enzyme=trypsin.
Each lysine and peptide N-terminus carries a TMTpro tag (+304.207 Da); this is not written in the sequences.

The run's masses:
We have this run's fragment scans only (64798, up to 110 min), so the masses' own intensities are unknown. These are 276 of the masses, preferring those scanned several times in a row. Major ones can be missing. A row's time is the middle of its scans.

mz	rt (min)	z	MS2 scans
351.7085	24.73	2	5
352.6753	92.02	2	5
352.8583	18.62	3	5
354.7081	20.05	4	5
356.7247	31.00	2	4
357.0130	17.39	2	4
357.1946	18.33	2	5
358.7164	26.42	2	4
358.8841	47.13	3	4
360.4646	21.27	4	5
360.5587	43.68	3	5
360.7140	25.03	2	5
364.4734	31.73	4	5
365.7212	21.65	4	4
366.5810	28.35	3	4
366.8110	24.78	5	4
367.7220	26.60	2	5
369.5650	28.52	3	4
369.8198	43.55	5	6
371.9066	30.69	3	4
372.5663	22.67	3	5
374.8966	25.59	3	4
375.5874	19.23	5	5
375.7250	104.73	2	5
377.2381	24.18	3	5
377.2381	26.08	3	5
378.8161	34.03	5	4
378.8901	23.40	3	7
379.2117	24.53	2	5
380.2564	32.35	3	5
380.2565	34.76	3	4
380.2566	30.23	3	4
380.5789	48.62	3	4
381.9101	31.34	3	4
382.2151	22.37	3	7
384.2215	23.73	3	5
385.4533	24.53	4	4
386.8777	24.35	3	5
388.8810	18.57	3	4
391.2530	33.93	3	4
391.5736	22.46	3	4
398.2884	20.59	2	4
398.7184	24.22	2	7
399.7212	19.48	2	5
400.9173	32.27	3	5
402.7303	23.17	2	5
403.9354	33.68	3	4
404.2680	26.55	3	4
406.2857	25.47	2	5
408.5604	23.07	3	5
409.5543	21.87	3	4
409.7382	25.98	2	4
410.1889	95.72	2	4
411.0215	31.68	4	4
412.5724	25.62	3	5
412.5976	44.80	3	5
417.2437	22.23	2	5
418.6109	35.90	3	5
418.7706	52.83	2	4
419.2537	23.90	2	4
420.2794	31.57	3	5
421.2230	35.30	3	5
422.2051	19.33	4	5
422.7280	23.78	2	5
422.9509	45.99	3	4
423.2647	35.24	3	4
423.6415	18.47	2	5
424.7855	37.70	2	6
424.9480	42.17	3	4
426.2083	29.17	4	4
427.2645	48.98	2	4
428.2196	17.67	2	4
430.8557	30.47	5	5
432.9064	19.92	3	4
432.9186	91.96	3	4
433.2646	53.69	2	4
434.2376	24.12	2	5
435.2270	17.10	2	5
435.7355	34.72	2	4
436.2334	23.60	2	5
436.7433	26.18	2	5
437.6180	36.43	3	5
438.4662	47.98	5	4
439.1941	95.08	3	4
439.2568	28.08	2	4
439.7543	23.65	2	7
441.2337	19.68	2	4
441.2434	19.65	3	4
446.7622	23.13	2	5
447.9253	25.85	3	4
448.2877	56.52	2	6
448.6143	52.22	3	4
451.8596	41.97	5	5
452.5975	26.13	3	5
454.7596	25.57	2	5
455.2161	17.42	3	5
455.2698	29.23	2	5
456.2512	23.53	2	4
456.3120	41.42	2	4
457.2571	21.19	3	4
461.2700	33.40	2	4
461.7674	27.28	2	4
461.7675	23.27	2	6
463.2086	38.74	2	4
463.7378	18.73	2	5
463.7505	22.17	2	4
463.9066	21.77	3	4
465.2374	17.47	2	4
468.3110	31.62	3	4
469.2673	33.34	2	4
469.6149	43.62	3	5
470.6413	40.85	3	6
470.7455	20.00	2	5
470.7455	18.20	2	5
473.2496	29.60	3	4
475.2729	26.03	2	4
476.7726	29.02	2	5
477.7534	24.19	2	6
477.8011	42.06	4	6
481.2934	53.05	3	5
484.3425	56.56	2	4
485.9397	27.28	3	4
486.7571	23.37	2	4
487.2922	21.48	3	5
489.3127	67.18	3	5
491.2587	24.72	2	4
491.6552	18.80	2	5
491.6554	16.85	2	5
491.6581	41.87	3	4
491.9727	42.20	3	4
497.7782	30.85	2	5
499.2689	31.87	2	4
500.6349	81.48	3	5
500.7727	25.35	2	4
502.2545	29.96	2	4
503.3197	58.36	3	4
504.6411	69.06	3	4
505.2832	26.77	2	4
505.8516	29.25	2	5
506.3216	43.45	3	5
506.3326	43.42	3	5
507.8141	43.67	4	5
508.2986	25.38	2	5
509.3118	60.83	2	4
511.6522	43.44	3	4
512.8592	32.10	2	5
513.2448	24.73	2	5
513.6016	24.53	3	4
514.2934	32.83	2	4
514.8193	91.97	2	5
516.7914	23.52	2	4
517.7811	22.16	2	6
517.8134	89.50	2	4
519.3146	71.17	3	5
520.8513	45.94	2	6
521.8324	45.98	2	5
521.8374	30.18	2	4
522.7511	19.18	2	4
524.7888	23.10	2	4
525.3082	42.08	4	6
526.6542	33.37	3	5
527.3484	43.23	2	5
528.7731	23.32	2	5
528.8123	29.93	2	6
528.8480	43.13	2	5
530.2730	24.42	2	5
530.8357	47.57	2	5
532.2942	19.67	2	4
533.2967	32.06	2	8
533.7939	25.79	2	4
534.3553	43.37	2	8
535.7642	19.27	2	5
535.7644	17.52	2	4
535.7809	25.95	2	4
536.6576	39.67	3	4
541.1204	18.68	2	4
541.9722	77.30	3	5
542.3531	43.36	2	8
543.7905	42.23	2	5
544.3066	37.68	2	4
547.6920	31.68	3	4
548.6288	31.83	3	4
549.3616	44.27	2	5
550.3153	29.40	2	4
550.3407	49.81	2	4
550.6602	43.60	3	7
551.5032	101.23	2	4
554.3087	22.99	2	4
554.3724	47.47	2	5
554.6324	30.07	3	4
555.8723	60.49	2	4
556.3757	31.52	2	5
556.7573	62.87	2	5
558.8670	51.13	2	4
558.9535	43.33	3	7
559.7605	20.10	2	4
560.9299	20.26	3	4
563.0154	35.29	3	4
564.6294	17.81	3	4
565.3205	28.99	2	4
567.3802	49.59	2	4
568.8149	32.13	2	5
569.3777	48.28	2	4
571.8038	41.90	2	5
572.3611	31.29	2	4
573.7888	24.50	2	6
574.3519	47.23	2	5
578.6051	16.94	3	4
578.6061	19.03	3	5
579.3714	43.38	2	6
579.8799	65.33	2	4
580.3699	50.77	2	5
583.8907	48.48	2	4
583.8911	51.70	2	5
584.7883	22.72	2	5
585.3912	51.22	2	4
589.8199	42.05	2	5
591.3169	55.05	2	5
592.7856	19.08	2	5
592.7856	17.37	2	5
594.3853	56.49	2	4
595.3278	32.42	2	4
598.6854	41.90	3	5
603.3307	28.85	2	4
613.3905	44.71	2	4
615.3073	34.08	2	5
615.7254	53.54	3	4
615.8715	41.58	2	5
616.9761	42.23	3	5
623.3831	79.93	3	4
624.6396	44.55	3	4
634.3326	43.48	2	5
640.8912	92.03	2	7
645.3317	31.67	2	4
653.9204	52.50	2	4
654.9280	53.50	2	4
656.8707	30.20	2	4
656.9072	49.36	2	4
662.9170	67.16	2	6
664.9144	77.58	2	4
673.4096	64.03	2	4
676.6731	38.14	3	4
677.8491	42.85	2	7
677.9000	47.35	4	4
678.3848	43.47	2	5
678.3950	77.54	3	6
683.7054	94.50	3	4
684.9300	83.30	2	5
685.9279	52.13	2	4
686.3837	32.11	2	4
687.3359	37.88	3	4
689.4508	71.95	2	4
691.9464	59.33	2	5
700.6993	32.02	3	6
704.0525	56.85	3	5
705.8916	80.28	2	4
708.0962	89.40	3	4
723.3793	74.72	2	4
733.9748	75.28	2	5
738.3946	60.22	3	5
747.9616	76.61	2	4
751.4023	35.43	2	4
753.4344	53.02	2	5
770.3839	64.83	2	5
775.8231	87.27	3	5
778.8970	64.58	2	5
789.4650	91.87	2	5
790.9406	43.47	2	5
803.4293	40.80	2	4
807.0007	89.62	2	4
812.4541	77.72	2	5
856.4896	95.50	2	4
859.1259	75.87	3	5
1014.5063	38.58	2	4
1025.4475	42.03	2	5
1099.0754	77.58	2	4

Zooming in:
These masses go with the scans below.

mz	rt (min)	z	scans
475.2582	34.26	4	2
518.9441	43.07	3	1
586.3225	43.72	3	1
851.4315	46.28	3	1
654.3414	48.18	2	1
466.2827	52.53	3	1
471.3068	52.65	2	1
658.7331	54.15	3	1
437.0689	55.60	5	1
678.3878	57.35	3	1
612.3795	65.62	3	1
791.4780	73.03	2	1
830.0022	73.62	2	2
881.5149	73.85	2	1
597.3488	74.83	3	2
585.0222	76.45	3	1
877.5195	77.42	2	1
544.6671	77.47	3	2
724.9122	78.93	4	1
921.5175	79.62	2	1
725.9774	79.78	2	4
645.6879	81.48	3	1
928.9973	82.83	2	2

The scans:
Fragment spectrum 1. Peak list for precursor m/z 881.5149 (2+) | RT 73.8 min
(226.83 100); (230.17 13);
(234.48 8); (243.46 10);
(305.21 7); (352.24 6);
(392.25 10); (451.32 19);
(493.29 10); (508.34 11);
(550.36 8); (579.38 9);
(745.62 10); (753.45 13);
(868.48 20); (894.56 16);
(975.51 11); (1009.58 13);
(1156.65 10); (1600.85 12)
Rank 1: STLFN(deam)ALTSAK - confident, 99%
Annotated peaks: {"868.48": "b5", "451.32": "y1", "894.56": "y6", "1009.58": "y7", "753.45": "b4", "1156.65": "y8", "493.29": "b2", "392.25": "b1", "305.21": "intact tag"}

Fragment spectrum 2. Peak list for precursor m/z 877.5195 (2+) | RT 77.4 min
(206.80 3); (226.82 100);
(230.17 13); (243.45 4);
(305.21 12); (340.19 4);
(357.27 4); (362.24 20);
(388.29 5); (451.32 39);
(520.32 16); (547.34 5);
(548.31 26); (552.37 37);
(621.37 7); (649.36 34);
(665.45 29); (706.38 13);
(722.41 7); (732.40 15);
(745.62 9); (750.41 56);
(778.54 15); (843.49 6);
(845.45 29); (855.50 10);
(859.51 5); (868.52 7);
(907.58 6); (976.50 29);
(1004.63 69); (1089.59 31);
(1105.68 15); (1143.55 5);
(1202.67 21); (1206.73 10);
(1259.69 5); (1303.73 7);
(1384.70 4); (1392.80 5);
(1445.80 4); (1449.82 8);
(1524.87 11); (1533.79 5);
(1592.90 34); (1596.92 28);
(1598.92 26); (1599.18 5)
Rank 1: GWTTPEILTK - confident, 99%
Annotated peaks: {"1004.63": "y6", "750.41": "b4", "451.32": "y1", "552.37": "y2", "649.36": "b3", "1089.59": "b7", "665.45": "y3", "976.50": "b6", "548.31": "b2", "1202.67": "b8", "362.24": "b1", "520.32": "a2", "778.54": "y4", "1105.68": "y7", "732.40": "b4-18", "305.21": "intact tag", "1206.73": "y8", "722.41": "a4", "621.37": "a3", "868.52": "prec-18^2", "907.58": "y5", "1392.80": "y9", "340.19": "internal-PEI"}

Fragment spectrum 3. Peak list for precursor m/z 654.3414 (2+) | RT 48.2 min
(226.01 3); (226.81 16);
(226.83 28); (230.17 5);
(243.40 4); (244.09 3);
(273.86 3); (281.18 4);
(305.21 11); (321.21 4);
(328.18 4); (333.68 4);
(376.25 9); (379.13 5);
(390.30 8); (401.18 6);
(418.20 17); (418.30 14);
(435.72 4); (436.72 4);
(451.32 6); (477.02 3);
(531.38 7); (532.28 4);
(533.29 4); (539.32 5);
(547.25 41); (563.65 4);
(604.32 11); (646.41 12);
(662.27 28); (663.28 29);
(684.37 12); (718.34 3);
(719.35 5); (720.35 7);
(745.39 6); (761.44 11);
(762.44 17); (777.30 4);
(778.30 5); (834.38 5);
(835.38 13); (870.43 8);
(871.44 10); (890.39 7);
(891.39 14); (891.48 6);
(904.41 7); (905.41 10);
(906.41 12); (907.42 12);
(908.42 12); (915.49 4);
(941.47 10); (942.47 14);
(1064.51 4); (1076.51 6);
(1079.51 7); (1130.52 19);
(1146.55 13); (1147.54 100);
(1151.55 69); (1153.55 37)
Rank 1: ILDDENER - confident, 99%
Annotated peaks: {"547.25": "y4", "662.27": "y5", "418.20": "y3", "418.30": "b1", "646.41": "b3", "305.21": "intact tag", "761.44": "b4", "390.30": "a1", "531.38": "b2", "890.39": "y7", "401.18": "y3-17", "777.30": "y6"}

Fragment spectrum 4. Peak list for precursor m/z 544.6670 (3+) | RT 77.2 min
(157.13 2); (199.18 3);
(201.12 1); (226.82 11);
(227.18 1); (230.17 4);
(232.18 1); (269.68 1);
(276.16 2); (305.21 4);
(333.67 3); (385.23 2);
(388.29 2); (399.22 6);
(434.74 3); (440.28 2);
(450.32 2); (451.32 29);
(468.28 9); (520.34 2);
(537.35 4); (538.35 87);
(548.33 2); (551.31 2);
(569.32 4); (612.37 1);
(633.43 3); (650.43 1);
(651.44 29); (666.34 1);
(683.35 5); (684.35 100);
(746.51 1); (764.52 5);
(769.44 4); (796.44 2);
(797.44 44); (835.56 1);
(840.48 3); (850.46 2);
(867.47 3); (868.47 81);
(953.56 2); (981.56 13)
Rank 1: YTDIALLSK - confident, 99%
Annotated peaks: {"684.35": "b3", "538.35": "y2", "868.47": "b5", "797.44": "b4", "651.44": "y3", "451.32": "y1", "981.56": "b6", "468.28": "b1", "764.52": "y4", "305.21": "intact tag", "769.44": "a4", "569.32": "b2", "840.48": "a5", "633.43": "y3-18", "199.18": "internal-LL-28", "520.34": "y2-18", "953.56": "a6", "551.31": "b2-18", "850.46": "b5-18", "440.28": "a1", "835.56": "y5", "746.51": "y4-18", "666.34": "b3-18", "201.12": "internal-LS", "269.68": "y2^2", "227.18": "internal-LL"}

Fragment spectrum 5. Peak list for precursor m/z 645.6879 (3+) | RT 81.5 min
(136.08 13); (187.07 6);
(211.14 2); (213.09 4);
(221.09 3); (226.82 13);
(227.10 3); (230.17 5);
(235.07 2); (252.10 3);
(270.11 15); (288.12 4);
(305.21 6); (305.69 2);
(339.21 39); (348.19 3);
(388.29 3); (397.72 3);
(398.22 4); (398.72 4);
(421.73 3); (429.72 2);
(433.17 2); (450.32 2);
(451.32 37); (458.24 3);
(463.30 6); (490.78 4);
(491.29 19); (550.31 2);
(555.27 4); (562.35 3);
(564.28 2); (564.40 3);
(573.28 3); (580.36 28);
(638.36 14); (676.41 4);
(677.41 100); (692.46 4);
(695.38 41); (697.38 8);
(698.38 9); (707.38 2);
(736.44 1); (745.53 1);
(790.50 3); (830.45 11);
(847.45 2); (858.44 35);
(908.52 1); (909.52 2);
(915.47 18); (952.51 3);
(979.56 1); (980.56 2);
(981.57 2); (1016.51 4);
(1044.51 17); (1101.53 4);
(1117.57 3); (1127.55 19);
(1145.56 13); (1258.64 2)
Rank 1: WFGYGETLPEK - confident, 99%
Annotated peaks: {"677.41": "y3", "695.38": "b3", "339.21": "y3^2", "451.32": "y1", "858.44": "b4", "580.36": "y2", "491.29": "b1", "1127.55": "b7-18", "915.47": "b5", "1044.51": "b6", "270.11": "internal-GET-18", "638.36": "b2", "1145.56": "b7", "136.08": "imm. Y", "830.45": "a4", "305.21": "intact tag", "463.30": "a1", "187.07": "internal-GE", "1016.51": "a6", "288.12": "internal-GET", "562.35": "y2-18", "790.50": "y4", "1117.57": "a7", "227.10": "internal-PE", "221.09": "internal-GY", "211.14": "internal-LP", "1258.64": "b8"}

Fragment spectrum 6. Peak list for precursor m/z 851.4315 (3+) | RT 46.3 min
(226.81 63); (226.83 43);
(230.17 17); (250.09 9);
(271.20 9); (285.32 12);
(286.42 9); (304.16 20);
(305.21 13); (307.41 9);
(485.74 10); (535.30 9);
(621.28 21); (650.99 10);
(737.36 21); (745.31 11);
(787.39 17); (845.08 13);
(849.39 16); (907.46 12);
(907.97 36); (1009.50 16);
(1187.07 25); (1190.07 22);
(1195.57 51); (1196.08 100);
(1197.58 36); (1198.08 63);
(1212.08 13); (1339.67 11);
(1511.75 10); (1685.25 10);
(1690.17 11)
Rank 1: TESDFQKQEVESTEER as its M+2 isotope - likely, 75%
Annotated peaks: {"907.97": "y12^2 isotope", "621.28": "y5", "737.36": "b4", "304.16": "y2", "849.39": "y7", "305.21": "intact tag", "845.08": "prec-17^3", "907.46": "y12^2", "535.30": "b2"}

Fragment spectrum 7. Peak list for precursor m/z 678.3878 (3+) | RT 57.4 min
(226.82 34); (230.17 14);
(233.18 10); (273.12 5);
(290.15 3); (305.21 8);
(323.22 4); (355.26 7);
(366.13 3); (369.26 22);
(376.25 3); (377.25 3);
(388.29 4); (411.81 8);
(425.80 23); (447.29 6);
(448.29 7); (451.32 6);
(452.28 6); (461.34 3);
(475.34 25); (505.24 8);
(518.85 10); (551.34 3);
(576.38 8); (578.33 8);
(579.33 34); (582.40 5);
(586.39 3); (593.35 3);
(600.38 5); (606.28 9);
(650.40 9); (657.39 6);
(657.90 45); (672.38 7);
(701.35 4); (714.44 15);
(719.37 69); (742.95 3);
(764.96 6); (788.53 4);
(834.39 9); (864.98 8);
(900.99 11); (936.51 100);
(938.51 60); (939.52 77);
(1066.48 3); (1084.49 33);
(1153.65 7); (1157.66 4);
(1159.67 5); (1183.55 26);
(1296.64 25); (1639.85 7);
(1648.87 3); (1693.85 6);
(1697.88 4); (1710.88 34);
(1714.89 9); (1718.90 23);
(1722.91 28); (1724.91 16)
Rank 1: KIVSYDLTSQDR - confident, 99%
Annotated peaks: {"719.37": "y6", "657.90": "b6^2", "1084.49": "y9", "1183.55": "y10", "475.34": "b3^2", "1296.64": "y11", "425.80": "b2^2", "369.26": "b1^2", "714.44": "b7^2", "518.85": "b4^2", "834.39": "y7", "606.28": "y5", "505.24": "y4", "305.21": "intact tag", "672.38": "prec-18^3", "764.96": "b8^2", "273.12": "y2-17", "600.38": "b5^2", "701.35": "y6-18", "366.13": "internal-SYD", "290.15": "y2", "1066.48": "y9-18"}

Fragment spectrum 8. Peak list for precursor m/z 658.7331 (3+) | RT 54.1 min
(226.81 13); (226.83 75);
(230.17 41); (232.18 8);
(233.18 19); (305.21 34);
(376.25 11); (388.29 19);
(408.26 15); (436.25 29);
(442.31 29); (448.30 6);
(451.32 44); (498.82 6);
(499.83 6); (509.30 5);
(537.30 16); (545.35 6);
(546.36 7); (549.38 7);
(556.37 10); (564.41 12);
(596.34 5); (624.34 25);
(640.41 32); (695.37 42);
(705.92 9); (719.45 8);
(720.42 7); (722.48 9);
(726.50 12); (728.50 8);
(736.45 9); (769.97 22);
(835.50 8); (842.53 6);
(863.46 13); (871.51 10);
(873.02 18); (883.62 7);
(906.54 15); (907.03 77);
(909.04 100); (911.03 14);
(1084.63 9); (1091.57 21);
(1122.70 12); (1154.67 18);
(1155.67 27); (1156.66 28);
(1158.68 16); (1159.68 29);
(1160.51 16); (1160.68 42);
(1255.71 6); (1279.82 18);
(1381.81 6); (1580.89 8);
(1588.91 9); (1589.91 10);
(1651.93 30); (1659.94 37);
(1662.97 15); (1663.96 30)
Rank 1: MTSAPAIDKK - confident, 99%
Annotated peaks: {"451.32": "y1", "695.37": "b4", "305.21": "intact tag", "640.41": "y6^2", "442.31": "y2^2", "436.25": "b1", "624.34": "b3", "769.97": "y9^2", "1091.57": "b8", "1279.82": "y6", "537.30": "b2", "408.26": "a1", "863.46": "b6", "556.37": "y4^2", "719.45": "y8^2", "883.62": "y2", "499.83": "y3^2", "596.34": "a3"}

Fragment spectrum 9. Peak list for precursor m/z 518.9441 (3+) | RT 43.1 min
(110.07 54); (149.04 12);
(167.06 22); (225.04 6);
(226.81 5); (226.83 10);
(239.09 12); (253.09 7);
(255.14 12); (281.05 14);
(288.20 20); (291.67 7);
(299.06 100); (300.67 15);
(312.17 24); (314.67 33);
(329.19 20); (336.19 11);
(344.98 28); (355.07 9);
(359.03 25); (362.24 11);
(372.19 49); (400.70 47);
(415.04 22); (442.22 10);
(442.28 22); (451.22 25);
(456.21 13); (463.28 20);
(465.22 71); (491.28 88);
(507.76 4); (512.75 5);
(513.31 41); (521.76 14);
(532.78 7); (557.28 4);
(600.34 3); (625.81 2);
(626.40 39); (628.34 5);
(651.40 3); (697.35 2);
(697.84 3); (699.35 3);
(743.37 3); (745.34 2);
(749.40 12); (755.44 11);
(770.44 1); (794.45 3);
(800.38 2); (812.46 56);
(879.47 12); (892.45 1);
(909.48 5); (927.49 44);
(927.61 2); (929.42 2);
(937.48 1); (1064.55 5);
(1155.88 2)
Rank 1: GEHDGELAIGPR - confident, 99%
Annotated peaks: {"491.28": "b2", "465.22": "b6^2", "812.46": "y8", "110.07": "imm. H", "372.19": "b4^2", "400.70": "b5^2", "927.49": "y9", "513.31": "y5", "626.40": "y6", "314.67": "b3^2", "312.17": "y3-17", "442.28": "y4", "463.28": "a2", "329.19": "y3", "521.76": "b7^2", "456.21": "b6-18^2", "255.14": "y2-17", "362.24": "b1", "755.44": "y7", "532.78": "y10^2", "253.09": "internal-HD", "1064.55": "y10", "512.75": "b7-18^2", "909.48": "y9-18", "628.34": "b3", "557.28": "b8^2", "743.37": "b4", "794.45": "y8-18", "600.34": "a3", "800.38": "b5"}

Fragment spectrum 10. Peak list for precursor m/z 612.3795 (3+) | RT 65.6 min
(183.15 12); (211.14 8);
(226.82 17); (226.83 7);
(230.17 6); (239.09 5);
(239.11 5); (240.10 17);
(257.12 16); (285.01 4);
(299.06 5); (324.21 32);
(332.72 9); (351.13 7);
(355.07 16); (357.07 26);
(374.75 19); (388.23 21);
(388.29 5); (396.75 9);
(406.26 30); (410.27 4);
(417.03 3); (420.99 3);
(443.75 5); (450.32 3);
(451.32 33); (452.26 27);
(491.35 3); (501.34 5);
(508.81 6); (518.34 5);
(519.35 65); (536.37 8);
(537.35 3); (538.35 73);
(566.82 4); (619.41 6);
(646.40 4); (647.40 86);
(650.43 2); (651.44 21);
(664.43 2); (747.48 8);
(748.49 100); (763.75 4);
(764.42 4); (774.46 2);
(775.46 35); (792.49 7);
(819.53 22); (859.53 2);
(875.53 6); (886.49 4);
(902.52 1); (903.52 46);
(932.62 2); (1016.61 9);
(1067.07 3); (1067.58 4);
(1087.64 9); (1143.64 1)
Rank 1: TLQQQIAPLSK - confident, 99%
Annotated peaks: {"748.49": "y4", "647.40": "b3", "538.35": "y2", "519.35": "b2", "903.52": "b5", "775.46": "b4", "451.32": "y1", "406.26": "b1", "819.53": "y5", "651.44": "y3", "374.75": "y4^2", "257.12": "internal-QQ", "183.15": "internal-PL-28", "1087.64": "b7", "1016.61": "b6", "211.14": "internal-PL", "875.53": "a5", "619.41": "a3", "501.34": "b2-18", "886.49": "b5-17", "410.27": "y5^2", "491.35": "a2", "932.62": "y6"}

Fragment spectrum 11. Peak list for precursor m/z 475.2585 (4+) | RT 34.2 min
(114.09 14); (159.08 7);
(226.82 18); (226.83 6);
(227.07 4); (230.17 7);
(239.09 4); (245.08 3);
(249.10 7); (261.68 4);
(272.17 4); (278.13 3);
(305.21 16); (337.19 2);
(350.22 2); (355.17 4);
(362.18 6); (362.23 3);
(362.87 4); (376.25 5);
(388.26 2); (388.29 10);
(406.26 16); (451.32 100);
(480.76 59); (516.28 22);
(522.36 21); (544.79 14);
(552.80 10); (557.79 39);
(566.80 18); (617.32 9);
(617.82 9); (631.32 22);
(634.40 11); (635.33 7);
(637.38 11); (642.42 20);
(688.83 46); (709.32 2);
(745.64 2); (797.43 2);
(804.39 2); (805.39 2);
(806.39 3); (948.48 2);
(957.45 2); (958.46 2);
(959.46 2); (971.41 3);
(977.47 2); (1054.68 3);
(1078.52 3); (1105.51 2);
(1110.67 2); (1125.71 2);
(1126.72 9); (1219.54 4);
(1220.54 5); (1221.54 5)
Rank 1: TPGREDATEDAK - confident, 99%
Annotated peaks: {"451.32": "y1", "480.76": "b6^2", "688.83": "b10^2", "557.79": "b8-18^2", "631.32": "b9^2", "516.28": "b7^2", "522.36": "y2", "566.80": "b8^2", "406.26": "b1", "305.21": "intact tag", "637.38": "y3", "261.68": "y2^2", "227.07": "internal-ED-18", "245.08": "internal-ED"}

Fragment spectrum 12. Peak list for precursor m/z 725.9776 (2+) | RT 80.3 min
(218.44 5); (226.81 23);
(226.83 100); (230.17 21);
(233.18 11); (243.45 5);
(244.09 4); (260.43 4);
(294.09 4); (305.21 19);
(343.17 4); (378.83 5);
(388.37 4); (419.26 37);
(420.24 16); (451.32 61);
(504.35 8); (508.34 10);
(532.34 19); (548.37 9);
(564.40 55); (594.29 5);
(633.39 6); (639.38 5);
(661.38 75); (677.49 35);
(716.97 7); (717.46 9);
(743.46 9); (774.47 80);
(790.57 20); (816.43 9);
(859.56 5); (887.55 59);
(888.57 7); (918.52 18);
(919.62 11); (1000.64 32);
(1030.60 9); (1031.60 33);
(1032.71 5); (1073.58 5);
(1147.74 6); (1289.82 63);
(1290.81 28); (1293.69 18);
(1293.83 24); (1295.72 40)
Rank 1: NLEIILK - confident, 99%
Annotated peaks: {"774.47": "b4", "661.38": "b3", "451.32": "y1", "887.55": "b5", "564.40": "y2", "419.26": "b1", "677.49": "y3", "1000.64": "b6", "790.57": "y4", "532.34": "b2", "305.21": "intact tag", "919.62": "y5", "508.34": "y6-17^2", "717.46": "prec-17^2", "504.35": "a2", "716.97": "prec-18^2", "633.39": "a3", "1032.71": "y6", "859.56": "a5"}

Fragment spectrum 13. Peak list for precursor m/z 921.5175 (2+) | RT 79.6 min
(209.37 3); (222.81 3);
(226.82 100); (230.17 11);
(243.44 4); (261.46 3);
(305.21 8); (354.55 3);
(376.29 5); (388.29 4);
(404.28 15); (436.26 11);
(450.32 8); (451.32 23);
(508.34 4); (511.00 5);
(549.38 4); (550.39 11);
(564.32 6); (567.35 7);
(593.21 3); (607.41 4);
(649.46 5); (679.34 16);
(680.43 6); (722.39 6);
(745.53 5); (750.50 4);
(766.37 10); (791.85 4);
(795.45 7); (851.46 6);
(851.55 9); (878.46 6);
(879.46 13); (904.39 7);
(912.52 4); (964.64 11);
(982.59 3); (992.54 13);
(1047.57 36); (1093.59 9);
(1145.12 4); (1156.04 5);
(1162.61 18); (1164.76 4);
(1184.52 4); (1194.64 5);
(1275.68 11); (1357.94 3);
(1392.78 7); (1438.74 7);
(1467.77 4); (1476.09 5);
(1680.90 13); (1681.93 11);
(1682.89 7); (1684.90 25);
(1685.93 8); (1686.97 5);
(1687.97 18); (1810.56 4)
Rank 1: VYLN(deam)GSLSTLNSLR - likely, 70%
Annotated peaks: {"1047.57": "y10", "1162.61": "y11", "404.28": "b1", "1275.68": "y12", "305.21": "intact tag", "567.35": "b2", "1438.74": "y13", "795.45": "b4", "680.43": "b3", "376.29": "a1", "912.52": "prec-18^2"}

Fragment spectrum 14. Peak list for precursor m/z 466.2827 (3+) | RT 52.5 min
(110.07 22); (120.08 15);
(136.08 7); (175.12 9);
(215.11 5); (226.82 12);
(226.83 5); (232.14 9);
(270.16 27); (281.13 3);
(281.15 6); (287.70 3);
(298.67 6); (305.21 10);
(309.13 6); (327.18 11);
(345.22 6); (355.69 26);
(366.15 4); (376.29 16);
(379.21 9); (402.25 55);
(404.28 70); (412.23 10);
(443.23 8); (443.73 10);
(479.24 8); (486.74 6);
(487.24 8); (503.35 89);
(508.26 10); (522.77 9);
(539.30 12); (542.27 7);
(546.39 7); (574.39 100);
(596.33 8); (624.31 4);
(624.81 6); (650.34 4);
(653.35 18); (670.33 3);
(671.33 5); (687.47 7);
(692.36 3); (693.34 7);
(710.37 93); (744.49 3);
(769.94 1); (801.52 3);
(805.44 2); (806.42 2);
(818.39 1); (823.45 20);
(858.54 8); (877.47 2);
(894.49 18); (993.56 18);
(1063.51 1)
Rank 1: VVALGGGHGLGR - confident, 99%
Annotated peaks: {"574.39": "b3", "710.37": "y8", "503.35": "b2", "404.28": "b1", "402.25": "y4", "270.16": "y5^2", "355.69": "y8^2", "110.07": "imm. H", "823.45": "y9", "894.49": "y10", "653.35": "y7", "993.56": "y11", "376.29": "a1", "539.30": "y5", "327.18": "y7^2", "305.21": "intact tag", "412.23": "y9^2", "232.14": "y2", "175.12": "y1", "858.54": "b7", "596.33": "y6", "546.39": "a3", "687.47": "b4", "693.34": "y8-17", "309.13": "internal-GGGH", "298.67": "y6^2", "345.22": "y3", "215.11": "y2-17", "801.52": "b6", "744.49": "b5", "806.42": "y9-17", "877.47": "y10-17"}

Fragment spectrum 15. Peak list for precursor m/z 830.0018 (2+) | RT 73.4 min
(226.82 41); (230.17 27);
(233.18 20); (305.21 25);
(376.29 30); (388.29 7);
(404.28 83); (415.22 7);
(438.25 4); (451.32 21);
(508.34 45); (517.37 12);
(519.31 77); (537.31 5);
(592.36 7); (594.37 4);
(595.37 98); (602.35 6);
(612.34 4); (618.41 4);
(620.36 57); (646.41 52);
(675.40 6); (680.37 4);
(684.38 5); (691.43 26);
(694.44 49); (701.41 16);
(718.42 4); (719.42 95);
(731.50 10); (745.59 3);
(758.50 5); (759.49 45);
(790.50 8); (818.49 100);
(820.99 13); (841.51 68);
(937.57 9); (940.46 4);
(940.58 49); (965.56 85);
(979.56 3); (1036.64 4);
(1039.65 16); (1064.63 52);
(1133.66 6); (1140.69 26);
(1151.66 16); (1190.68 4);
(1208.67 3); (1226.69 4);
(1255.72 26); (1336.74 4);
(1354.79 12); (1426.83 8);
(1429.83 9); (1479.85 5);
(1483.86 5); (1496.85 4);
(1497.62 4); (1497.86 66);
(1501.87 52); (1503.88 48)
Rank 1: VDTVVFVSGK - confident, 99%
Annotated peaks: {"818.49": "b5", "595.37": "y3", "719.42": "b4", "965.56": "b6", "404.28": "b1", "519.31": "b2", "841.51": "y5", "620.36": "b3", "1064.63": "b7", "694.44": "y4", "940.58": "y6", "508.34": "y2", "376.29": "a1", "1255.72": "y9", "1140.69": "y8", "691.43": "a4", "305.21": "intact tag", "451.32": "y1", "1151.66": "b8", "701.41": "b4-18", "1039.65": "y7", "820.99": "prec-18^2", "937.57": "a6", "790.50": "a5", "592.36": "a3", "415.22": "internal-DTVV", "1133.66": "b8-18", "602.35": "b3-18", "1190.68": "b9-18", "1036.64": "a7", "1208.67": "b9"}

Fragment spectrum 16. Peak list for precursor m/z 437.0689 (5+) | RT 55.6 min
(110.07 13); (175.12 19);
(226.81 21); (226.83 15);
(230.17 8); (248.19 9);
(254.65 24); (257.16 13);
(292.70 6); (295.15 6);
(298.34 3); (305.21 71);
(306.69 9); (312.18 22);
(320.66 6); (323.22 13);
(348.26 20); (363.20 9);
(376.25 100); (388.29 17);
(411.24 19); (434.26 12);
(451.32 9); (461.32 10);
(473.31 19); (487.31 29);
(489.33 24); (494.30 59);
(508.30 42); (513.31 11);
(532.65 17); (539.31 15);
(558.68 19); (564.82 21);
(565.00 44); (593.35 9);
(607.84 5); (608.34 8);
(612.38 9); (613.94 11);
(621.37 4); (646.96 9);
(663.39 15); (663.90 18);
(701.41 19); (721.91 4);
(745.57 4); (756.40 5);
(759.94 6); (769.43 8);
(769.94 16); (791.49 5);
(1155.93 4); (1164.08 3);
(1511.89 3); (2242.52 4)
Rank 1: ALPDVRDGLKPVHR - confident, 99%
Annotated peaks: {"376.25": "b1", "305.21": "intact tag", "494.30": "y10^3", "565.00": "y12^3", "508.30": "y4", "254.65": "y4^2", "489.33": "b2", "312.18": "y2", "564.82": "b8^2", "348.26": "a1", "558.68": "b10^3", "175.12": "y1", "701.41": "b4", "411.24": "y3", "532.65": "y11^3", "110.07": "imm. H", "295.15": "y2-17", "621.37": "b9^2"}

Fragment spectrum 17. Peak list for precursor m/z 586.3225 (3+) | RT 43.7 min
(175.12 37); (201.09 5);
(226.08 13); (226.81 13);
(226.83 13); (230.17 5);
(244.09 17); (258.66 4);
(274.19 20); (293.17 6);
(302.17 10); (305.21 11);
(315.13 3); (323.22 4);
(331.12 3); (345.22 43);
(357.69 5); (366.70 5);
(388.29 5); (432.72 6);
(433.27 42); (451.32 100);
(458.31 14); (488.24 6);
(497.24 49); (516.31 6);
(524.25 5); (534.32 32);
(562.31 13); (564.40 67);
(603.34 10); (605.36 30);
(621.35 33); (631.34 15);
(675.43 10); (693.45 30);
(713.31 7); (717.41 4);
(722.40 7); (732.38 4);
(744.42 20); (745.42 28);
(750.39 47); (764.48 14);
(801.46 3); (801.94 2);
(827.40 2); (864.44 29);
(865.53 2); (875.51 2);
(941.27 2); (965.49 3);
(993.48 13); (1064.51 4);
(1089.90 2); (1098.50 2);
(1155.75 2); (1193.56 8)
Rank 1: no peptide assigned

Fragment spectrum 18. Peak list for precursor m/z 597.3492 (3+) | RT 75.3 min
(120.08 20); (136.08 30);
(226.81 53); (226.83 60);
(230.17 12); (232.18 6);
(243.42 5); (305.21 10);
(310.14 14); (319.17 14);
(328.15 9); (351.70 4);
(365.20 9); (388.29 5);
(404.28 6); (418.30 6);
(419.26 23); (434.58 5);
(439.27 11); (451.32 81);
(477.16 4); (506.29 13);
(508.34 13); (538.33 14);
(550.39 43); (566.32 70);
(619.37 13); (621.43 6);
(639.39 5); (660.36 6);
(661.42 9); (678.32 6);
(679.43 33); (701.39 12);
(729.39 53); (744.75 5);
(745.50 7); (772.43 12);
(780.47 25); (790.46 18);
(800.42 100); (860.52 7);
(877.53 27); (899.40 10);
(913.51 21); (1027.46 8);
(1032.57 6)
Rank 1: NFYALPTEVK - confident, 99%
Annotated peaks: {"800.42": "b4", "451.32": "y1", "566.32": "b2", "729.39": "b3", "550.39": "y2", "679.43": "y3", "136.08": "imm. Y", "877.53": "y5", "780.47": "y4", "419.26": "b1", "913.51": "b5", "120.08": "imm. F", "538.33": "a2", "310.14": "internal-PTE-18", "772.43": "a4", "701.39": "a3", "439.27": "y5^2", "305.21": "intact tag", "661.42": "y3-18", "328.15": "internal-PTE"}

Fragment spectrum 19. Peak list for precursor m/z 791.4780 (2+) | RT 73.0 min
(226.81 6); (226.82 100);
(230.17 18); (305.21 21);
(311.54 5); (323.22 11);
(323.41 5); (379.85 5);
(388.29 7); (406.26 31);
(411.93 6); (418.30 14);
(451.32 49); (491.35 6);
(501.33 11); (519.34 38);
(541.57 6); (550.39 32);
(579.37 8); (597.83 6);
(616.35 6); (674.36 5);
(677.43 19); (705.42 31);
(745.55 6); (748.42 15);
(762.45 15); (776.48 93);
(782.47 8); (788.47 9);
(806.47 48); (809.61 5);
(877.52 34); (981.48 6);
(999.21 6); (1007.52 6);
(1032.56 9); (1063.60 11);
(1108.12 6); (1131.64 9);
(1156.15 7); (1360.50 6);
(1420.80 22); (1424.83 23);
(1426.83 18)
Rank 1: TLWTPEVK - confident, 99%
Annotated peaks: {"776.48": "y4", "451.32": "y1", "806.47": "b4", "519.34": "b2", "877.52": "y5", "550.39": "y2", "406.26": "b1", "705.42": "b3", "305.21": "intact tag", "677.43": "a3", "1063.60": "y6", "501.33": "b2-18", "1032.56": "b6", "1131.64": "b7", "788.47": "b4-18", "782.47": "prec-18^2", "491.35": "a2"}

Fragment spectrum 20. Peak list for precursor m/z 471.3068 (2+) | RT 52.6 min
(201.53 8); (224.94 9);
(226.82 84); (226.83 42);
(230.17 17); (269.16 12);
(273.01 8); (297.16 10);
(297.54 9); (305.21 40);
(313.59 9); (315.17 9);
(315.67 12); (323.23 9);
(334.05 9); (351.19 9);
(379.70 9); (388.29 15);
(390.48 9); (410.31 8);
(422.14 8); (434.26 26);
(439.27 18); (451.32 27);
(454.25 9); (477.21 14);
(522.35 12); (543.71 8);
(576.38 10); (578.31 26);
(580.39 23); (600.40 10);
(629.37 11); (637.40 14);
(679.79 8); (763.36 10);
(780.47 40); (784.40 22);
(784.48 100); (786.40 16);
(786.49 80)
Rank 1: none found

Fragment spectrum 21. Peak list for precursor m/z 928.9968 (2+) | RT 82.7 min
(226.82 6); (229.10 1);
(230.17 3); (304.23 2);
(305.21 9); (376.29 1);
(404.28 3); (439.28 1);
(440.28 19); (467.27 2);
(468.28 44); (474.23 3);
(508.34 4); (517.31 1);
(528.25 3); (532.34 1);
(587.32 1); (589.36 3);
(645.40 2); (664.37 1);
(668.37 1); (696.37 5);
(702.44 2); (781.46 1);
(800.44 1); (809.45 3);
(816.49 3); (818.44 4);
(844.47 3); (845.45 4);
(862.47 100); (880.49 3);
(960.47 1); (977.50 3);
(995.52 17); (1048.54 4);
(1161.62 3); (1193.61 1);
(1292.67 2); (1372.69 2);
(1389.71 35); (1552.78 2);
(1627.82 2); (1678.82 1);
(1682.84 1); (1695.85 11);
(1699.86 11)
Rank 1: YPMLADPTFQLTR - confident, 99%
Annotated peaks: {"862.47": "y7", "468.28": "b1", "1389.71": "y12", "440.28": "a1", "995.52": "b6", "305.21": "intact tag", "696.37": "b3", "845.45": "y7-17", "1048.54": "y9", "809.45": "b4", "528.25": "internal-PMLAD", "1161.62": "y10", "880.49": "b5", "977.50": "y8", "844.47": "y7-18", "474.23": "internal-PTFQ", "1292.67": "y11", "1372.69": "y12-17", "517.31": "y4", "229.10": "internal-PM", "587.32": "internal-PTFQL", "668.37": "a3", "781.46": "a4", "1193.61": "b8", "960.47": "y8-17", "664.37": "y5"}

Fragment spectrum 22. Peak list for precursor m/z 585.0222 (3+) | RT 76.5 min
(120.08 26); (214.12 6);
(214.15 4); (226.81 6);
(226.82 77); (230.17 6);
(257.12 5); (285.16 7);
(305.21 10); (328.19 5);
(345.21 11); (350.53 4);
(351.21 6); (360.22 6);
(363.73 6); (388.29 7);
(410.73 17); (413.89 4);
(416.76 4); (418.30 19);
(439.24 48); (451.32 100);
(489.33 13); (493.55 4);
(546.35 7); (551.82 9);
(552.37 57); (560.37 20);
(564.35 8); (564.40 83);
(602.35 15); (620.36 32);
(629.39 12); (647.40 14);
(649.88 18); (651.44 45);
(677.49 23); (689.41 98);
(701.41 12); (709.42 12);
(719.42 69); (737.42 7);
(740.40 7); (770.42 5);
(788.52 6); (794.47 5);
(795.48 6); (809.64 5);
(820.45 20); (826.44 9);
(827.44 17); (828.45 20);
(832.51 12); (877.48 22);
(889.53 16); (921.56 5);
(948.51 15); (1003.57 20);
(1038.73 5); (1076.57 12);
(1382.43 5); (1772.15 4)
Rank 1: IAAEMGAQIIK - confident, 99%
Annotated peaks: {"451.32": "y1", "689.41": "b4", "564.40": "y2", "677.49": "y3", "877.48": "b6", "560.37": "b3", "820.45": "b5", "418.30": "b1", "948.51": "b7", "489.33": "b2", "1076.57": "b8", "305.21": "intact tag", "788.52": "y4-17", "257.12": "internal-GAQ"}
Likely co-fragmented peptide: DLSVIGNVVTK (3+), giving y2 552.37, b3 620.36, y3 651.44, b4 719.42, b5 832.51, b6 889.53, y6 921.56, b7 1003.57

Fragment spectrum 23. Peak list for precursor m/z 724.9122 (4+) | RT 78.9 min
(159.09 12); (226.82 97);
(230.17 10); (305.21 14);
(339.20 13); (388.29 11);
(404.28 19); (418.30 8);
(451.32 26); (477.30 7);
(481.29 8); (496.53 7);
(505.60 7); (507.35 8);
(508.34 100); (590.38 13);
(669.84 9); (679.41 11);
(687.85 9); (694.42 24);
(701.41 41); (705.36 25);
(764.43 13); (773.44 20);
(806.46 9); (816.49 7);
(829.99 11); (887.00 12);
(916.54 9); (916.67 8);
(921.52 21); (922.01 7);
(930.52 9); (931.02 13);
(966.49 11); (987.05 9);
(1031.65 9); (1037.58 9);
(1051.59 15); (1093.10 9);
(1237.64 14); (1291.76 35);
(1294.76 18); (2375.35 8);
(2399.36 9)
Rank 1: ATIESYKGSINSLETWGK - confident, 99%
Annotated peaks: {"508.34": "y2", "701.41": "b7^2", "451.32": "y1", "694.42": "y3", "921.52": "b12-18^2", "773.44": "b9^2", "1051.59": "b14^2", "305.21": "intact tag", "764.43": "b9-18^2", "931.02": "b12^2 isotope", "339.20": "y3-17^2", "590.38": "b3", "159.09": "imm. W", "887.00": "b11^2", "829.99": "b10^2", "987.05": "b13^2", "1093.10": "b15-18^2", "930.52": "b12^2", "806.46": "b5", "1037.58": "y6", "922.01": "b12-17^2", "477.30": "b2"}

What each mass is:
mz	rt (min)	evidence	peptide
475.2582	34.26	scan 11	TPGREDATEDAK
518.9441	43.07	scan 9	GEHDGELAIGPR
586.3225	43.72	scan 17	unassigned
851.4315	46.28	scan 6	TESDFQKQEVESTEER as its M+2 isotope (uncertain)
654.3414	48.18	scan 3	ILDDENER
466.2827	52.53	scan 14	VVALGGGHGLGR
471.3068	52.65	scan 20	unassigned
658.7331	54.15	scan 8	MTSAPAIDKK
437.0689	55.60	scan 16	ALPDVRDGLKPVHR
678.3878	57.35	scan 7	KIVSYDLTSQDR
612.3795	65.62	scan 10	TLQQQIAPLSK
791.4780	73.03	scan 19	TLWTPEVK
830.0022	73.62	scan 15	VDTVVFVSGK
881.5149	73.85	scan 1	STLFN(deam)ALTSAK
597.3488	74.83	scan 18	NFYALPTEVK
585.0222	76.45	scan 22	IAAEMGAQIIK
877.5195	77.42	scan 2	GWTTPEILTK
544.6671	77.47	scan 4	YTDIALLSK
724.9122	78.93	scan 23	ATIESYKGSINSLETWGK
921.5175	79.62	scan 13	VYLN(deam)GSLSTLNSLR (uncertain)
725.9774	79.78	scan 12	NLEIILK
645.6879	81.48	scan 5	WFGYGETLPEK
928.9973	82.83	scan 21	YPMLADPTFQLTR